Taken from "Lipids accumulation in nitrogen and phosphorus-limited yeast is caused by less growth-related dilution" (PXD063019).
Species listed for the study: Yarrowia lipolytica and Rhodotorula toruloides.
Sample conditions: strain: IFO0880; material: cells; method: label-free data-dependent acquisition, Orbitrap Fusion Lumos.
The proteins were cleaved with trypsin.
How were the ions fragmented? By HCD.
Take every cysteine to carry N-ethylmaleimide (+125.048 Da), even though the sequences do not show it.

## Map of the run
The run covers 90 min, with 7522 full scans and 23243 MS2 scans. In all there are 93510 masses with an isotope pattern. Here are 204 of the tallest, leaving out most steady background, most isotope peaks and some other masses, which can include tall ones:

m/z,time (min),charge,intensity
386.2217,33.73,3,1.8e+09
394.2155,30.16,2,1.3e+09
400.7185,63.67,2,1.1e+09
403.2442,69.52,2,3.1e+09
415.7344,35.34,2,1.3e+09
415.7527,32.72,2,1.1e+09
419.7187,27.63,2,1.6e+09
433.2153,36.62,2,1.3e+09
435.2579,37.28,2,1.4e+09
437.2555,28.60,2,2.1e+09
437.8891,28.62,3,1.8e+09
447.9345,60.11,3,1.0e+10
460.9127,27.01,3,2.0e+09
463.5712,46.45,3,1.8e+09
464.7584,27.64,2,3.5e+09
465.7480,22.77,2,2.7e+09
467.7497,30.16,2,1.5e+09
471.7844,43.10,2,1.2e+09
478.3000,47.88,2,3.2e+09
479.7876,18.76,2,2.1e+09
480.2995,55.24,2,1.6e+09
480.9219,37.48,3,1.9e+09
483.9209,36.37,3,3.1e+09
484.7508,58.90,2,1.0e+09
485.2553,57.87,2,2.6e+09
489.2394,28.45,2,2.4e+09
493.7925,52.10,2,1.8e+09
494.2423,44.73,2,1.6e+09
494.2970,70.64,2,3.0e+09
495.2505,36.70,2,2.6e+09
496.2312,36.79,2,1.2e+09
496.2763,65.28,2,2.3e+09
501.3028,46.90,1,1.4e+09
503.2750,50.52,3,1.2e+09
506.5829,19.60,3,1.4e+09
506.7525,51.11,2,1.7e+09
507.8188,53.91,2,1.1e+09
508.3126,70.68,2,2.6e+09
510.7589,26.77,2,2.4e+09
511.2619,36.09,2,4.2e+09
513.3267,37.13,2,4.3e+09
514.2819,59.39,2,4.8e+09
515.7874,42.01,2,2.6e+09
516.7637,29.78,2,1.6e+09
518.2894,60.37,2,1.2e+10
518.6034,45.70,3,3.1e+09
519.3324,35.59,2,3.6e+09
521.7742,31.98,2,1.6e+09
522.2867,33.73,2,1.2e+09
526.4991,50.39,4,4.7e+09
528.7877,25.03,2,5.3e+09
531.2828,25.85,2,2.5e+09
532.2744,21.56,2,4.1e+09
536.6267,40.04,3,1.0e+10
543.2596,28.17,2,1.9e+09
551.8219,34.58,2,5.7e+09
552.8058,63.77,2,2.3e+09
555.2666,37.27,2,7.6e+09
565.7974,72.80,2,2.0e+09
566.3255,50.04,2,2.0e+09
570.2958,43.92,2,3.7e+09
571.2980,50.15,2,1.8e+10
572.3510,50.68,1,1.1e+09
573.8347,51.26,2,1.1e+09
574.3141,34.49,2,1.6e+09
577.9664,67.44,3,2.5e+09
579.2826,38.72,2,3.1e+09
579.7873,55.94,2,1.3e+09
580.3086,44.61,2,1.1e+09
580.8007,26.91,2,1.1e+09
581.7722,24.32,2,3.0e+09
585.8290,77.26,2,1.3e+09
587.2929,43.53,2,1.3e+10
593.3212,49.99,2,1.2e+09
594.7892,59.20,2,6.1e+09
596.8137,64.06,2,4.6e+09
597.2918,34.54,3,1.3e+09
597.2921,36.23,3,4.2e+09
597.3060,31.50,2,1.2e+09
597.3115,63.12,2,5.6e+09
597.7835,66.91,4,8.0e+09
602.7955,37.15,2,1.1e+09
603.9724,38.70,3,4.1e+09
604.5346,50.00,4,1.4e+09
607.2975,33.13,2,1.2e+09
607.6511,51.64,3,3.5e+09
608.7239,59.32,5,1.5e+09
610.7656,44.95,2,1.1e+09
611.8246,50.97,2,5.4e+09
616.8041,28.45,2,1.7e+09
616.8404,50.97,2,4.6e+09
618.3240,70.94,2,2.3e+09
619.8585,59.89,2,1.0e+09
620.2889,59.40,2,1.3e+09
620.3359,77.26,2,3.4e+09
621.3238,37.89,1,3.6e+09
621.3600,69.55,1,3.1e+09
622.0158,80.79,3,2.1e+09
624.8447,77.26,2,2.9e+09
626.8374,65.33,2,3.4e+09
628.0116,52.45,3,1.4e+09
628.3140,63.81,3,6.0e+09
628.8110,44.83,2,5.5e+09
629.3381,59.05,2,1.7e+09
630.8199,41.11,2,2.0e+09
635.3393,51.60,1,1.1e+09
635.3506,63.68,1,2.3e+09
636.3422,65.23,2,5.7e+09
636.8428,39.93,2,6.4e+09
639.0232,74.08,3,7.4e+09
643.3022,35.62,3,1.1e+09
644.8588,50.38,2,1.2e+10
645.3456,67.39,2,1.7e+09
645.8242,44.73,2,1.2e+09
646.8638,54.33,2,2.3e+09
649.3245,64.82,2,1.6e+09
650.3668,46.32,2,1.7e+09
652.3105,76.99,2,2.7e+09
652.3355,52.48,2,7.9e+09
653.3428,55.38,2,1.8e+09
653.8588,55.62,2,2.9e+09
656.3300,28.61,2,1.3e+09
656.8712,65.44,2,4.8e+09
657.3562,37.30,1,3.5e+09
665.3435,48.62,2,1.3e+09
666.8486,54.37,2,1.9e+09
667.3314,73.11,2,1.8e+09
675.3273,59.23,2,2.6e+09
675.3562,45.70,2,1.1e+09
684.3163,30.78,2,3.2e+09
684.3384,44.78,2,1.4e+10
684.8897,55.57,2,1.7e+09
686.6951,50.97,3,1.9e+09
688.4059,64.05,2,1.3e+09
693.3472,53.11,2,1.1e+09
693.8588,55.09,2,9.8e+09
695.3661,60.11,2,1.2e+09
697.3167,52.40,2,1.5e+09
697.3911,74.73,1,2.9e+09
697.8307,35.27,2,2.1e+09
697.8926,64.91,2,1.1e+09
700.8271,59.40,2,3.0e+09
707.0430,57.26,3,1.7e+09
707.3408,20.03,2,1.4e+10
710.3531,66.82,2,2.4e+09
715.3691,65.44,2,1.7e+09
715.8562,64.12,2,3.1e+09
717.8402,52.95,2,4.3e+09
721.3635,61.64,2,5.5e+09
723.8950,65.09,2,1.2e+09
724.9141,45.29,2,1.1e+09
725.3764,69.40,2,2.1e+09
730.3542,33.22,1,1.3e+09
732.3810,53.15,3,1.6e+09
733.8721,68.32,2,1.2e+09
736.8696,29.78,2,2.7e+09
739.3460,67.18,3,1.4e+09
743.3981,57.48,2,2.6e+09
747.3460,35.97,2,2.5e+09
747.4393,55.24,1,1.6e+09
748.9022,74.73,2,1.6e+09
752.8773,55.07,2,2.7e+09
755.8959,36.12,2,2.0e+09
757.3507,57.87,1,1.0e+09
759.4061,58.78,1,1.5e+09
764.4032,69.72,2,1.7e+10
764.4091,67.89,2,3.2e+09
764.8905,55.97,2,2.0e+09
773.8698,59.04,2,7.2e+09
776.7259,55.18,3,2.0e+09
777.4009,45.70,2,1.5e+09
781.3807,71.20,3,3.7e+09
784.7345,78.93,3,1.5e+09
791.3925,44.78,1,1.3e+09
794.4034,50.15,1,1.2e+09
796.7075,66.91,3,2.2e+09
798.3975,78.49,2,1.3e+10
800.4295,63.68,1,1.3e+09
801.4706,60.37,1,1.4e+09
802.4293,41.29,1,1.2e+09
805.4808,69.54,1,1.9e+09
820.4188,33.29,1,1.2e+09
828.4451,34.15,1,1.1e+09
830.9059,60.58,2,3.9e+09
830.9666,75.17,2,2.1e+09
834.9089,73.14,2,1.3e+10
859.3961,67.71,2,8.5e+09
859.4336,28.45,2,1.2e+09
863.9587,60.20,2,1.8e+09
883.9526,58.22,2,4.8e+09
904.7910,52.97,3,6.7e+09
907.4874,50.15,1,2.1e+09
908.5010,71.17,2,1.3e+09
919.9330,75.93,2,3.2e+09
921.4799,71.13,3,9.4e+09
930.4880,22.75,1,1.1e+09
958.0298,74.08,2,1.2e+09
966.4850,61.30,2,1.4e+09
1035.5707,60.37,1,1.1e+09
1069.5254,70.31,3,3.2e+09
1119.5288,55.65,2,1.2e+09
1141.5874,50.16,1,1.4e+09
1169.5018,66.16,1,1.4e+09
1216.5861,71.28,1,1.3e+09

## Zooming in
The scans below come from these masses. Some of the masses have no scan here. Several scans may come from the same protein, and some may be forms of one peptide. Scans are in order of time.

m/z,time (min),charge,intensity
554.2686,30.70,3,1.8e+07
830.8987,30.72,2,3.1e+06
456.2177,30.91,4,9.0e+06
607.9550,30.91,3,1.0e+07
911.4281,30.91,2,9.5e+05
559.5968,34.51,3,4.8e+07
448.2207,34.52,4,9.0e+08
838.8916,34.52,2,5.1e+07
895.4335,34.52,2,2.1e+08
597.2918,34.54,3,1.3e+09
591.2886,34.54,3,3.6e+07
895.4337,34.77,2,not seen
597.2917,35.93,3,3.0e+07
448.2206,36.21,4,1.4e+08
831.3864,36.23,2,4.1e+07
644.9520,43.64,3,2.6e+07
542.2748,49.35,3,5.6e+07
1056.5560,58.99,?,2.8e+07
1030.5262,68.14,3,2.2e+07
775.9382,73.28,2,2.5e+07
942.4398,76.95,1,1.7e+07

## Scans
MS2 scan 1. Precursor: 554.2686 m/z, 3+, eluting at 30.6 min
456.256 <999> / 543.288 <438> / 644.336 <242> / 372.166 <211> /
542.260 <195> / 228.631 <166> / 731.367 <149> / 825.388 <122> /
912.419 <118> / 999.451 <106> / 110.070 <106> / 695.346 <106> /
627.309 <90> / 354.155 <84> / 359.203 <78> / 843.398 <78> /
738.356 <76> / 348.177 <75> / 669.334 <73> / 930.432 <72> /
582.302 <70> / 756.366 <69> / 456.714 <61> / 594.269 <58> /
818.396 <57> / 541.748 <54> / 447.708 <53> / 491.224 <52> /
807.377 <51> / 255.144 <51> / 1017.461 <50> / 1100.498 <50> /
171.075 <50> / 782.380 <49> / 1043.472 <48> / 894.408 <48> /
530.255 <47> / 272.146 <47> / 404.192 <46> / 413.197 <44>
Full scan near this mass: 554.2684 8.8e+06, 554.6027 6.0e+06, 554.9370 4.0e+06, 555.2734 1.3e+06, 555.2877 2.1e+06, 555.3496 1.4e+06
Sequence: SFHPLSSSSSTSPSPR
Conf.: 99%
Protein: Pol II transcription elongation factor (AAT19DRAFT_14716, A0A2T0A8N5)
Fragment assignments:
ion	m/z
y3 +SPR	359.203
y4 +P	456.256
y4++	228.631
y5 +S	543.288
y5++	272.146
y6 +T	644.336
y7 +S	731.367
y8 +S	818.396
b3 +SFH	372.166
b5 +PL	582.302
b6 +S	669.334
b7 +S	756.366
b8 +S	843.398
b9 +S	930.432
b10 +S	1017.461
y2-NH3	255.144
y6-NH3	627.309
b3-H2O	354.155
b7-H2O	738.356
b8-H2O	825.388
b8-H2O++	413.197
b9-H2O	912.419
b9-H2O++	456.714
b10-H2O	999.451
b11-H2O	1100.498
b12-H2O++	594.269
immonium H	110.070

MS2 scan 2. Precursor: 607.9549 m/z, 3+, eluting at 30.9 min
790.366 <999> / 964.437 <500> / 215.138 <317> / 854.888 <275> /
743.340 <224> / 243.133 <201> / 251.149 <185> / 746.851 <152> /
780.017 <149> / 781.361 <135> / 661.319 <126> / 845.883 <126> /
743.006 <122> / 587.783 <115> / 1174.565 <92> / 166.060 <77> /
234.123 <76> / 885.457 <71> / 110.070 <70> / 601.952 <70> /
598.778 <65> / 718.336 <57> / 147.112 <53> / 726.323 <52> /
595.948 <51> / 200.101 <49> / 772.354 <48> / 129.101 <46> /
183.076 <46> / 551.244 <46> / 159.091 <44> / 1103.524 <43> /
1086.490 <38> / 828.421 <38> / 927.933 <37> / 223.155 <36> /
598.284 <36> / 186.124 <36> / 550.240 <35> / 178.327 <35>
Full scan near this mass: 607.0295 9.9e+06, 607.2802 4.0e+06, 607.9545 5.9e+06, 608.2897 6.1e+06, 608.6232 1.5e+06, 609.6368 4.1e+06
Sequence: LESGNFAW[Dioxidation]GSEHATRK
Conf.: 90%
Protein: 40S ribosomal protein S8 (RHTO0S_10e04632g, A0A061BDN5)
Fragment assignments:
ion	m/z
y1 +K	147.112
y7	828.421
y8 +G	885.457
y9 +W[Dioxidation]	1103.524
y10 +A	1174.565
y10++	587.783
y11++ +F	661.319
y12++ +N	718.336
y13++ +G	746.851
y14++ +S	790.366
y15++ +E	854.888
b2 +LE	243.133
y1-H2O	129.101
y9-NH3	1086.490
y14-H2O++	781.361
y15-H2O++	845.883
a2	215.138
p-H2O+++	601.952
immonium H	110.070
immonium W	159.091

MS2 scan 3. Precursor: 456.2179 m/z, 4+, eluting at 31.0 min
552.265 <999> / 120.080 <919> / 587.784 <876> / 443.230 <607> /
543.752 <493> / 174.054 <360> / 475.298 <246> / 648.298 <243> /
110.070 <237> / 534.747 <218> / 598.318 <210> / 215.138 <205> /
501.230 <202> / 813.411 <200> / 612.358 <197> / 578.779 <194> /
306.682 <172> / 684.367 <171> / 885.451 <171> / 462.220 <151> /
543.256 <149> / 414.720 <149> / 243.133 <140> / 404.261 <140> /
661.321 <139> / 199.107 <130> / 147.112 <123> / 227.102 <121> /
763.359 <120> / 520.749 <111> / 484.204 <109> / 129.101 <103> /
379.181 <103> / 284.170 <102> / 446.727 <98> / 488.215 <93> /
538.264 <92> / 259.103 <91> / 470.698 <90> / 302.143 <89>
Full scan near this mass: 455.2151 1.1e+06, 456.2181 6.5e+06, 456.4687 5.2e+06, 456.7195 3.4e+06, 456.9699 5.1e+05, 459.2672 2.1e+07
Same neutral mass as scan 2, in a different charge state and at about the same time. The peaks in common include scan 2's b2, y1, y8, y10++ and y11++.
Sequence: LESGNFAW[Dioxidation]GSEHATRK
Conf.: 90%
Protein: 40S ribosomal protein S8 (RHTO0S_10e04632g, A0A061BDN5)
Fragment assignments:
ion	m/z
y1 +K	147.112
y3 +TR	404.261
y4 +A	475.298
y5 +H	612.358
y5++	306.682
y7++ +SE	414.720
y8 +G	885.451
y8++	443.230
y9++ +W[Dioxidation]	552.265
y10++ +A	587.784
y11++ +F	661.321
b2 +LE	243.133
b5 +SGN	501.230
b6 +F	648.298
y1-H2O	129.101
y9-H2O++	543.256
y9-NH3++	543.752
y10-H2O++	578.779
b5-NH3	484.204
a2	215.138
internal SGN	259.103
immonium H	110.070
immonium F	120.080

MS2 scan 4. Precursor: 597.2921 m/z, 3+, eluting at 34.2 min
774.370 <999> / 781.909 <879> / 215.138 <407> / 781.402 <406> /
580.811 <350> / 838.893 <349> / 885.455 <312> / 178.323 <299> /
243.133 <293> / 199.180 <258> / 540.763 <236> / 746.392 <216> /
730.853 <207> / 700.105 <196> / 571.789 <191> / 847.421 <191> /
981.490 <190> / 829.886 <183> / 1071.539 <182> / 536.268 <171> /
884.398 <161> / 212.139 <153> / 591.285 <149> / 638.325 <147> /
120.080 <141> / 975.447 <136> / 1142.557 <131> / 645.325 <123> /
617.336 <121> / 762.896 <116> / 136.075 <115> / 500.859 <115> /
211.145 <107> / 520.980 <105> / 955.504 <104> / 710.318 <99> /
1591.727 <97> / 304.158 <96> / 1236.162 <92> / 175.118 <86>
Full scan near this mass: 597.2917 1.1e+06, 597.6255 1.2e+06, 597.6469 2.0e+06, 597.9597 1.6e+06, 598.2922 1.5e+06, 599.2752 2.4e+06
Compared with scan 3, the neutral mass is about 31.99 Da lighter. Shared peaks include scan 3's b2 and y8. Moved by the same mass, divided by the ion's charge: scan 3's y9++ to 536.268, y10++ to 571.789, y11++ to 645.325.
Sequence: LESGNFAWGSEHATRK
Conf.: 90%
Protein: 40S ribosomal protein S8 (RHTO0S_10e04632g, A0A061BDN5)
Fragment assignments:
ion	m/z
y8	885.455
y9 +W	1071.539
y9++	536.268
y10 +A	1142.557
y10++	571.789
y11++ +F	645.325
y13++ +GN	730.853
y14++ +S	774.370
y15++ +E	838.893
b2 +LE	243.133
y15-H2O++	829.886
a2	215.138
p-H2O+++	591.285
immonium F	120.080

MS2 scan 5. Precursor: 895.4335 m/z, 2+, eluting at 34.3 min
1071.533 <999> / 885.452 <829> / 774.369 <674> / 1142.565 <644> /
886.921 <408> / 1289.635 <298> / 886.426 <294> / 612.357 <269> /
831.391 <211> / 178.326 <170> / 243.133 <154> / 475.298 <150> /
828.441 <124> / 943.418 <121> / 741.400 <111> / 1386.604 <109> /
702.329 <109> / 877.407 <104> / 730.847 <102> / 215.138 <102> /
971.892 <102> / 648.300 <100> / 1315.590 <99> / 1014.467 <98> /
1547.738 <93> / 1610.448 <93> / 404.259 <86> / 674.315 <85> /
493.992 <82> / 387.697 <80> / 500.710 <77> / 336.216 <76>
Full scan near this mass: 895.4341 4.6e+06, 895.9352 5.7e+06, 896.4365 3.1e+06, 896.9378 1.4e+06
The same neutral mass as scan 4, in a different charge state and at about the same time. Recurring here: that scan's b2, y8, y9, y10, y13++ and y14++.
Sequence: LESGNFAWGSEHATRK
Conf.: 99%
Protein: 40S ribosomal protein S8 (RHTO0S_10e04632g, A0A061BDN5)
Fragment assignments:
ion	m/z
y3 +TRK	404.259
y4 +A	475.298
y5 +H	612.357
y6 +E	741.400
y8 +GS	885.452
y9 +W	1071.533
y10 +A	1142.565
y11 +F	1289.635
y13++ +GN	730.847
y14 +S	1547.738
y14++	774.369
b2 +LE	243.133
b6	648.300
b13	1386.604
a2	215.138
p-H2O++	886.426
p-NH3++	886.921

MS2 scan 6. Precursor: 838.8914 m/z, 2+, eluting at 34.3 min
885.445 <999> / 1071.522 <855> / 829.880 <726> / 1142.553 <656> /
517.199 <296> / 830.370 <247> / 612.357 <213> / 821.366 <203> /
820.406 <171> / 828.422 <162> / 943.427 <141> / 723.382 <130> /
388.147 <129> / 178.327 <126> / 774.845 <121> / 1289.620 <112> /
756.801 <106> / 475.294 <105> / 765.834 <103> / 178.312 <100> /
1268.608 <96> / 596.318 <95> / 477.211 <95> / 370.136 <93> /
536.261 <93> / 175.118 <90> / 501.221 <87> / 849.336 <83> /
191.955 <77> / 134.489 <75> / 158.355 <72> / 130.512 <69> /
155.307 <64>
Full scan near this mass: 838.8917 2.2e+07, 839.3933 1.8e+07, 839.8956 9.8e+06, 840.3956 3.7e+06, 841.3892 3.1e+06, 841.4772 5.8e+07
Compared with scan 5, this peptide measures about 113.08 Da lighter. The two peak together, so the shorter may have broken off the longer in the ion source. Shared peaks include that scan's y4, y5, y8, y9, y10 and y11.
Sequence: ESGNFAWGSEHATRK
Conf.: 99%
Protein: 40S ribosomal protein S8 (RHTO0S_10e04632g, A0A061BDN5)
Fragment assignments:
ion	m/z
y4	475.294
y5 +H	612.357
y7 +SE	828.422
y8 +G	885.445
y9 +W	1071.522
y9++	536.261
y10 +A	1142.553
y11 +F	1289.620
b4	388.147
b8	849.336
b14++	765.834
y6-H2O	723.382
b4-H2O	370.136
b5-H2O	517.199
p-H2O++	829.880
p-NH3++	830.370

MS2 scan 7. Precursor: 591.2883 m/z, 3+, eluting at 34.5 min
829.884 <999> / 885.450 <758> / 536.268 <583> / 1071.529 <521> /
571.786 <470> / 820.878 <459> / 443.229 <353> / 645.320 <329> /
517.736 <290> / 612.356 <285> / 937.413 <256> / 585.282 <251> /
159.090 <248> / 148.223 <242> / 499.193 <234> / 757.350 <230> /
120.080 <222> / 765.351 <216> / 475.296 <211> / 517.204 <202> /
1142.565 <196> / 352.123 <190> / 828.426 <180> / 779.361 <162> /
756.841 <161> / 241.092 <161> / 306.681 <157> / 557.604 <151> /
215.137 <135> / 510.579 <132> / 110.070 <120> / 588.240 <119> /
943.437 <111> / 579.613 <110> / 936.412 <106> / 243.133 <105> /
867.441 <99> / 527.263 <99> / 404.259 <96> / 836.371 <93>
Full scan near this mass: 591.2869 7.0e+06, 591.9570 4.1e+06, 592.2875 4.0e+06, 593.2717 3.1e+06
Relative to scan 5, the neutral mass is about 18.01 Da lighter. The peaks in common include that scan's b2, y3, y4, y5, y8, y9 and y10.
Sequence: LES[Dehydrated]GNFAWGSEHATRK
Conf.: 85%
Alternative assignments: other (15%)
Protein: 40S ribosomal protein S8 (RHTO0S_10e04632g, A0A061BDN5)
Fragment assignments:
ion	m/z
y3 +TRK	404.259
y4 +A	475.296
y5 +H	612.356
y5++	306.681
y7 +SE	828.426
y8 +G	885.450
y8++	443.229
y9 +W	1071.529
y9++	536.268
y10 +A	1142.565
y10++	571.786
y11++ +F	645.320
y14+++ +S[Dehydrated]GN	510.579
y15++ +E	829.884
b2 +LE	243.133
y8-H2O	867.441
y9-H2O++	527.263
y15-H2O++	820.878
a2	215.137
p-H2O+++	585.282
internal S[Dehydrated]GN	241.092
immonium H	110.070
immonium F	120.080
immonium W	159.090

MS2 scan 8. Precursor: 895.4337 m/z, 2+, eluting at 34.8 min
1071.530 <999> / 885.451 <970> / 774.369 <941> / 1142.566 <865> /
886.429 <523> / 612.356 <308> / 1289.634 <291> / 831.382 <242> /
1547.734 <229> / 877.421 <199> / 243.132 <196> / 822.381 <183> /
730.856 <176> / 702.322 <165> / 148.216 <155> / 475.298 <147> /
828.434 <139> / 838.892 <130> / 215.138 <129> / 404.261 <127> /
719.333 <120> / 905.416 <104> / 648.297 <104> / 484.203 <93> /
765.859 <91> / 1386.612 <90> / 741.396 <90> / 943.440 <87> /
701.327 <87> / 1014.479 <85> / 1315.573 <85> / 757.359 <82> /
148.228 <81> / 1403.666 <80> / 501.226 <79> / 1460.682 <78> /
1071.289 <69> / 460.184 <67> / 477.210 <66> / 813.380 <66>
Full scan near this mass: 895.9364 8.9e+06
Same precursor as scan 5. Recurring here: scan 5's y6, y8, y9, y10, y11, y13++, y14 and y14++.
Sequence: LESGNFAWGSEHATRK
Conf.: 99%
Protein: 40S ribosomal protein S8 (RHTO0S_10e04632g, A0A061BDN5)
Fragment assignments:
ion	m/z
y3 +TRK	404.261
y4 +A	475.298
y5 +H	612.356
y6 +E	741.396
y7 +S	828.434
y8 +G	885.451
y9 +W	1071.530
y10 +A	1142.566
y11 +F	1289.634
y12 +N	1403.666
y13++ +G	730.856
y14 +S	1547.734
y14++	774.369
y15++ +E	838.892
b2 +LE	243.132
b5 +SGN	501.226
b6 +F	648.297
b7 +A	719.333
b8 +W	905.416
b12	1315.573
b13 +A	1386.612
b15++ +TR	822.381
y14-NH3++	765.859
b5-NH3	484.203
b7-H2O	701.327
b15-H2O++	813.380
a2	215.138
a8	877.421
p-H2O++	886.429
internal WGSE	460.184

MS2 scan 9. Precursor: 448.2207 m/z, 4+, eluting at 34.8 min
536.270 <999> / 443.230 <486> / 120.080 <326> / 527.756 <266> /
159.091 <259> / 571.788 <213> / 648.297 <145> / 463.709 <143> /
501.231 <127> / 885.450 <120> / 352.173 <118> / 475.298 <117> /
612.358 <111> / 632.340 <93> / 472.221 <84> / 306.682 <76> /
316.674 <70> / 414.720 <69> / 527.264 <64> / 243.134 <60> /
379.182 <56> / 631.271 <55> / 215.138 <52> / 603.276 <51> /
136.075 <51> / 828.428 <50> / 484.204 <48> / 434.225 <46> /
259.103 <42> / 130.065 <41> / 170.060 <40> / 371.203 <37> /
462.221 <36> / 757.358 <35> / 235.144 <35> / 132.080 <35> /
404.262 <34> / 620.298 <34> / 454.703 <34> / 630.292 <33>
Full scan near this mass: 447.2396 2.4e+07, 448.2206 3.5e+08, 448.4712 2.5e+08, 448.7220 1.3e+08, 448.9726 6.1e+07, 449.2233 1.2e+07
The same neutral mass as scan 4, in a different charge state. Shared peaks include that scan's b2, y8, y9++ and y10++.
Sequence: LESGNFAWGSEHATRK
Conf.: 99%
Protein: 40S ribosomal protein S8 (RHTO0S_10e04632g, A0A061BDN5)
Fragment assignments:
ion	m/z
y3 +TRK	404.262
y4 +A	475.298
y5 +H	612.358
y5++	306.682
y6++ +E	371.203
y7 +S	828.428
y7++	414.720
y8 +G	885.450
y8++	443.230
y9++ +W	536.270
y10++ +A	571.788
b2 +LE	243.134
b5 +SGN	501.231
b6 +F	648.297
y8-H2O++	434.225
y9-H2O++	527.264
y9-NH3++	527.756
b5-NH3	484.204
b6-H2O	630.292
b6-NH3	631.271
a2	215.138
internal SGN	259.103
immonium F	120.080
immonium W	159.091

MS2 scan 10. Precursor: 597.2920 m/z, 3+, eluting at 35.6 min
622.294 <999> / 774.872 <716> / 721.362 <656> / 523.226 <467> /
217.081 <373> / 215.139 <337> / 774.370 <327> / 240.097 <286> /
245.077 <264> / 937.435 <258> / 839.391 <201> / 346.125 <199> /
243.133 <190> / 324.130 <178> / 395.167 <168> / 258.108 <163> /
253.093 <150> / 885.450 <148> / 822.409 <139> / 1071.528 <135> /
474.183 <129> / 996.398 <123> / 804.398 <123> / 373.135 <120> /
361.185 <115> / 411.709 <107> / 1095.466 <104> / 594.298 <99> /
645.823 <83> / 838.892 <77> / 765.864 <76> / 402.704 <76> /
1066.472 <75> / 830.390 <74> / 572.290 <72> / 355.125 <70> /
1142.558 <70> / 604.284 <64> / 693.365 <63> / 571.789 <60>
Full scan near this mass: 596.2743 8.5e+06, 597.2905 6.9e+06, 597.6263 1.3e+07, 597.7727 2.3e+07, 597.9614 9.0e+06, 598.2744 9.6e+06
The same precursor as scan 4. The peaks in common include that scan's b2, y8, y9, y10, y10++, y14++ and y15++.
Sequence: LESGNFAWGSEHATRK
Conf.: 90%
Protein: 40S ribosomal protein S8 (RHTO0S_10e04632g, A0A061BDN5)
Fragment assignments:
ion	m/z
y8	885.450
y9 +W	1071.528
y10 +A	1142.558
y10++	571.789
y14++	774.370
y15++ +E	838.892
b2 +LE	243.133
y14-NH3++	765.864
a2	215.139
y10++ isotope	572.290

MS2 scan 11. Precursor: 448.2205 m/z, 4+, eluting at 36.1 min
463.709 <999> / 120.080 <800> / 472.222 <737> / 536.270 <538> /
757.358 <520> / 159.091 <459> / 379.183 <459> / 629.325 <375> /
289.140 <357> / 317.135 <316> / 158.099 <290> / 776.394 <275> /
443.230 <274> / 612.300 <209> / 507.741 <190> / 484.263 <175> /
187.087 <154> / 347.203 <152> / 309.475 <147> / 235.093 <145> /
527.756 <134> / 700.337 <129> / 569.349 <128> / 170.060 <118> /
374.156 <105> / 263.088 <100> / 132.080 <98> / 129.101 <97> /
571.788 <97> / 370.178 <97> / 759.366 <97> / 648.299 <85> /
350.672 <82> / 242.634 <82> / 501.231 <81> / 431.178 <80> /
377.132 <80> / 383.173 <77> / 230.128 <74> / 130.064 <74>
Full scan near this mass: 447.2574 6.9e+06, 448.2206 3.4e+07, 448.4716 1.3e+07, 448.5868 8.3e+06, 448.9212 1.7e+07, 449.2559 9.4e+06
Same precursor as scan 9. Shared peaks include scan 9's b5, b6, y8++, y9++ and y10++.
Sequence: LESGNFAWGSEHATRK
Conf.: 90%
Protein: 40S ribosomal protein S8 (RHTO0S_10e04632g, A0A061BDN5)
Fragment assignments:
ion	m/z
y8++	443.230
y9++ +W	536.270
y10++ +A	571.788
b5	501.231
b6 +F	648.299
y1-H2O	129.101
y9-NH3++	527.756
immonium F	120.080
immonium W	159.091

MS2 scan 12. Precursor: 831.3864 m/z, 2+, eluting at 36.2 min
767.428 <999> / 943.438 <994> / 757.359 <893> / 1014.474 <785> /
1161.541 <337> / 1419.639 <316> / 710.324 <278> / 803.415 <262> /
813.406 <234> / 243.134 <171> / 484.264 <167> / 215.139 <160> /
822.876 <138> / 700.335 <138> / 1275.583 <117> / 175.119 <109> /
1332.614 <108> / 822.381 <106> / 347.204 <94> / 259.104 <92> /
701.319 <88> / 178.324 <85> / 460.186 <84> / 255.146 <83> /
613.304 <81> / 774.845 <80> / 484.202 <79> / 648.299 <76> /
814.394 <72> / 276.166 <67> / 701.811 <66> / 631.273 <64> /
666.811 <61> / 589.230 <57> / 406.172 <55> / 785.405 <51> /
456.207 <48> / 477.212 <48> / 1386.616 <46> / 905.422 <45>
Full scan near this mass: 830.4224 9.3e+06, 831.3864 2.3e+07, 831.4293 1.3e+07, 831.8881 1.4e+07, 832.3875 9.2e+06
Relative to scan 5, the neutral mass is about 128.09 Da lighter. The peaks in common include scan 5's b2, b6 and b13. Shifted by that mass: scan 5's y3 to 276.166 (y2 here), y4 to 347.204 (y3 here), y5 to 484.264 (y4 here), y6 to 613.304 (y5 here), y8 to 757.359 (y7 here).
Sequence: LESGNFAWGSEHATR
Conf.: 99%
Protein: 40S ribosomal protein S8 (RHTO0S_10e04632g, A0A061BDN5)
Fragment assignments:
ion	m/z
y1 +R	175.119
y2 +T	276.166
y3 +A	347.204
y4 +H	484.264
y5 +E	613.304
y6 +S	700.335
y7 +G	757.359
y8 +W	943.438
y9 +A	1014.474
y10 +F	1161.541
y11 +N	1275.583
y12 +G	1332.614
y12++	666.811
y13 +S	1419.639
y13++	710.324
y14++ +E	774.845
b2 +LE	243.134
b6	648.299
b8 +AW	905.422
b13	1386.616
y13-NH3++	701.811
b5-NH3	484.202
b6-NH3	631.273
b7-H2O	701.319
a2	215.139
p-H2O++	822.381
p-NH3++	822.876
internal SGN	259.104
internal SGNF	406.172
internal WGSE	460.186

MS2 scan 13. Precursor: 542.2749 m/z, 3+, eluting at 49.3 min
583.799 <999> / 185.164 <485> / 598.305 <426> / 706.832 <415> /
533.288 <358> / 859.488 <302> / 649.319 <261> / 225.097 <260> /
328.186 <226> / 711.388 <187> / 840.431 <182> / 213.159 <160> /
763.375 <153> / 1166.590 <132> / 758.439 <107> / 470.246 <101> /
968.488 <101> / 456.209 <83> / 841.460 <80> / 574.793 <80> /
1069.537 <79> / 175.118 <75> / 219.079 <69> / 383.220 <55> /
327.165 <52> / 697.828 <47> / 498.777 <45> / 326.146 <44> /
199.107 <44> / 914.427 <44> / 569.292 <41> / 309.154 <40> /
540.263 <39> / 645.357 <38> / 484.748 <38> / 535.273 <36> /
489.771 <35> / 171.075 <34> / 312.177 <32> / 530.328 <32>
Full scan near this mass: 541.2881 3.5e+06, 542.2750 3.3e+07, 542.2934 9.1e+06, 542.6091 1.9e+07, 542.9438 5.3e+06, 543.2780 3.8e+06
Sequence: VLDMPTQELGASAHR
Conf.: 99%
Protein: serine--tRNA ligase (FGENESH: predicted gene_5.419, A0A0K3CDM1)
Fragment assignments:
ion	m/z
y1 +R	175.118
y2 +H	312.177
y4 +SA	470.246
y6 +GA	598.305
y7 +L	711.388
y8 +E	840.431
y9 +Q	968.488
y9++	484.748
y10 +T	1069.537
y10++	535.273
y11 +P	1166.590
y11++	583.799
y12++ +M	649.319
y13++ +D	706.832
y14++ +L	763.375
b2 +VL	213.159
b3 +D	328.186
b8	914.427
y11-H2O++	574.793
y13-H2O++	697.828
a2	185.164
internal PT	199.107
internal PTQ-H2O	309.154
internal PTQ	327.165
internal PTQE	456.209
internal PTQEL	569.292
Apparently also in the isolation window: SHTLDELLR (2+), giving b2 225.097, b3 326.146, y4 530.328, y5 645.357, y6 758.439, y7 859.488

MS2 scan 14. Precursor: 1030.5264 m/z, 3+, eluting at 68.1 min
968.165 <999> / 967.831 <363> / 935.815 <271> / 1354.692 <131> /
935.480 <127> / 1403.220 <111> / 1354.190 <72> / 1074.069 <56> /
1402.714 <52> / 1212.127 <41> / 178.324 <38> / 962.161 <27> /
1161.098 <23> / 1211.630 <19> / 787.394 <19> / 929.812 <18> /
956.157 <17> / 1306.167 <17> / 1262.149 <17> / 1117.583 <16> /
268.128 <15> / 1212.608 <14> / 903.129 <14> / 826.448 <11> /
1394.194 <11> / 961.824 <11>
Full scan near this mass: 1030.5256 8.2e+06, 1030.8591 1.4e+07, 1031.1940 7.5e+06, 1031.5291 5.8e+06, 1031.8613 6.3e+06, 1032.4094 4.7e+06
Sequence: TSPPPSTTSSPGNLNPWTPRPPSLLSTGSR
Conf.: 90%
Protein: Uncharacterized protein (AAT19DRAFT_10672, A0A2S9ZZF5)
Fragment assignments:
ion	m/z
y15++	826.448
y20++	1074.069
y21++ +S	1117.583
y22++ +S	1161.098
y23++ +T	1211.630
y24++ +T	1262.149
y26++ +PS	1354.190
y27++ +P	1402.714
y27+++	935.480
y28+++ +P	967.831
y27-NH3++	1394.194
b3-H2O	268.128
y27+++ isotope	935.815
y28+++ isotope	968.165
y23++ isotope	1212.127
y26++ isotope	1354.692
y27++ isotope	1403.220

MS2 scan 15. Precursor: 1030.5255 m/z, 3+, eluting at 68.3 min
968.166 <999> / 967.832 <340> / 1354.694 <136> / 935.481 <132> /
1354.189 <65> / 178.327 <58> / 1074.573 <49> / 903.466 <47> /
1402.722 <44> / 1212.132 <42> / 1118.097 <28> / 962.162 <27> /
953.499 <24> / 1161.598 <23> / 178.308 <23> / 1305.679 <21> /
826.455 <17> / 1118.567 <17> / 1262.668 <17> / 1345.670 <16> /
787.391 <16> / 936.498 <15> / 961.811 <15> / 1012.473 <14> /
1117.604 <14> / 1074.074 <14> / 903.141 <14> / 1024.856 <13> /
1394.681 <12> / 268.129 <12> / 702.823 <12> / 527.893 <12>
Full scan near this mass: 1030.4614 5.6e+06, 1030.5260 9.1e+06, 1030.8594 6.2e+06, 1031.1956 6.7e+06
The same precursor as scan 14 and at about the same time. Recurring here: that scan's y15++, y20++, y21++, y26++, y27++, y27+++ and y28+++.
Sequence: TSPPPSTTSSPGNLNPWTPRPPSLLSTGSR
Conf.: 60%
Alternative assignments: other (40%)
Protein: Uncharacterized protein (AAT19DRAFT_10672, A0A2S9ZZF5), if the peptide is right
Fragment assignments:
ion	m/z
y15++	826.455
y20++	1074.074
y21++ +S	1117.604
y25++	1305.679
y26++ +P	1354.189
y27++ +P	1402.722
y27+++	935.481
y28+++ +P	967.832
y26-NH3++	1345.670
b3-H2O	268.129
p-NH3+++	1024.856
y28+++ isotope	968.166
y21++ isotope	1118.097
y26++ isotope	1354.694

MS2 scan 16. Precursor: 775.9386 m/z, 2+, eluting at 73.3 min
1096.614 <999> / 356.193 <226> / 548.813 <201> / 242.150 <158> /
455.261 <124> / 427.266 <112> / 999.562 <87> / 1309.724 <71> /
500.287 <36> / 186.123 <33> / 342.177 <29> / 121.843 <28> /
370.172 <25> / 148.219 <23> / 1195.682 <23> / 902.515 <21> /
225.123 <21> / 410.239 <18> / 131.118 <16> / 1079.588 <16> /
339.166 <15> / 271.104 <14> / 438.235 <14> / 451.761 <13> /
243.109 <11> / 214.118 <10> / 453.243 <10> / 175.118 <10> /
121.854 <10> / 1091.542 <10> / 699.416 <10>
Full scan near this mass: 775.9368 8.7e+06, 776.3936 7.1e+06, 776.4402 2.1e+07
Sequence: LQNVPPPMSSLVLR
Conf.: 90%
Protein: Pol II transcription elongation factor (AAT19DRAFT_14716, A0A2T0A8N5)
Fragment assignments:
ion	m/z
y1 +R	175.118
y8	902.515
y8++	451.761
y9 +P	999.562
y9++	500.287
y10 +P	1096.614
y10++	548.813
y11 +V	1195.682
y12 +N	1309.724
b2 +LQ	242.150
b3 +N	356.193
b4 +V	455.261
y10-NH3	1079.588
b2-NH3	225.123
b3-NH3	339.166
b4-NH3	438.235
a4	427.266
internal NV-CO	186.123
internal NV	214.118
internal QN	243.109
internal QNV	342.177

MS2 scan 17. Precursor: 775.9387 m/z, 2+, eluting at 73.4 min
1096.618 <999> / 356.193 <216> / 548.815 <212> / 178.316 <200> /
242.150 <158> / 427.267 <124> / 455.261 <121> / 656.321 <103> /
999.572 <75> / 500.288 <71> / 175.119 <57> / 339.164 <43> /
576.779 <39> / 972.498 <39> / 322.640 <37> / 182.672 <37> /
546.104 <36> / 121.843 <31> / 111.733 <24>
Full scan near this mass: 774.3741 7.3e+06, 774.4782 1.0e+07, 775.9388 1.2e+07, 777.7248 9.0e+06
The same precursor as scan 16 and at about the same time. The peaks in common include that scan's b2, b3, b4, y1, y9, y9++, y10 and y10++.
Sequence: LQNVPPPMSSLVLR
Conf.: 90%
Protein: Pol II transcription elongation factor (AAT19DRAFT_14716, A0A2T0A8N5)
Fragment assignments:
ion	m/z
y1 +R	175.119
y9	999.572
y9++	500.288
y10 +P	1096.618
y10++	548.815
b2 +LQ	242.150
b3 +N	356.193
b4 +V	455.261
b3-NH3	339.164
a4	427.267

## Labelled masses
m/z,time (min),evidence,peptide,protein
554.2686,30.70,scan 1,SFHPLSSSSSTSPSPR,Pol II transcription elongation factor (A0A2T0A8N5)
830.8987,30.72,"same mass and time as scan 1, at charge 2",SFHPLSSSSSTSPSPR,Pol II transcription elongation factor (A0A2T0A8N5)
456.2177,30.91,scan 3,LESGNFAW[Dioxidation]GSEHATRK,40S ribosomal protein S8 (A0A061BDN5)
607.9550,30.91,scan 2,LESGNFAW[Dioxidation]GSEHATRK,40S ribosomal protein S8 (A0A061BDN5)
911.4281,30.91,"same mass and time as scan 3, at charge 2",LESGNFAW[Dioxidation]GSEHATRK,40S ribosomal protein S8 (A0A061BDN5)
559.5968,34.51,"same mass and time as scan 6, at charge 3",ESGNFAWGSEHATRK,40S ribosomal protein S8 (A0A061BDN5)
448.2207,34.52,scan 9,LESGNFAWGSEHATRK,40S ribosomal protein S8 (A0A061BDN5)
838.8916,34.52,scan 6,ESGNFAWGSEHATRK,40S ribosomal protein S8 (A0A061BDN5)
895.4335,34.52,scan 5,LESGNFAWGSEHATRK,40S ribosomal protein S8 (A0A061BDN5)
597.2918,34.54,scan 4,LESGNFAWGSEHATRK,40S ribosomal protein S8 (A0A061BDN5)
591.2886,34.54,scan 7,LES[Dehydrated]GNFAWGSEHATRK,40S ribosomal protein S8 (A0A061BDN5)
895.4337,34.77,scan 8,LESGNFAWGSEHATRK,40S ribosomal protein S8 (A0A061BDN5)
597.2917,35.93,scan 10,LESGNFAWGSEHATRK,40S ribosomal protein S8 (A0A061BDN5)
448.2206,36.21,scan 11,LESGNFAWGSEHATRK,40S ribosomal protein S8 (A0A061BDN5)
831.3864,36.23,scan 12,LESGNFAWGSEHATR,40S ribosomal protein S8 (A0A061BDN5)
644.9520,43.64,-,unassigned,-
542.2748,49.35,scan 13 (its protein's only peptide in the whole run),VLDMPTQELGASAHR,serine--tRNA ligase (A0A0K3CDM1) (rests on one peptide)
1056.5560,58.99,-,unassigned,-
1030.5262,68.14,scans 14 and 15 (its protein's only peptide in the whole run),TSPPPSTTSSPGNLNPWTPRPPSLLSTGSR,Uncharacterized protein (A0A2S9ZZF5) (rests on one peptide)
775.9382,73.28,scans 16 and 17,LQNVPPPMSSLVLR,Pol II transcription elongation factor (A0A2T0A8N5)
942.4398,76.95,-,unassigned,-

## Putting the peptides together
- Scans 1, 16 and 17: 2 peptides of Pol II transcription elongation factor (AAT19DRAFT_14716, A0A2T0A8N5). These scans cover residues 10-25 and 465-478 of its 1414 residues.
- Scans 2, 3, 4, 5, 6, 7, 8, 9, 10, 11 and 12: 3 peptides of 40S ribosomal protein S8 (RHTO0S_10e04632g, A0A061BDN5). These scans cover residues 60-75 of its 212 residues.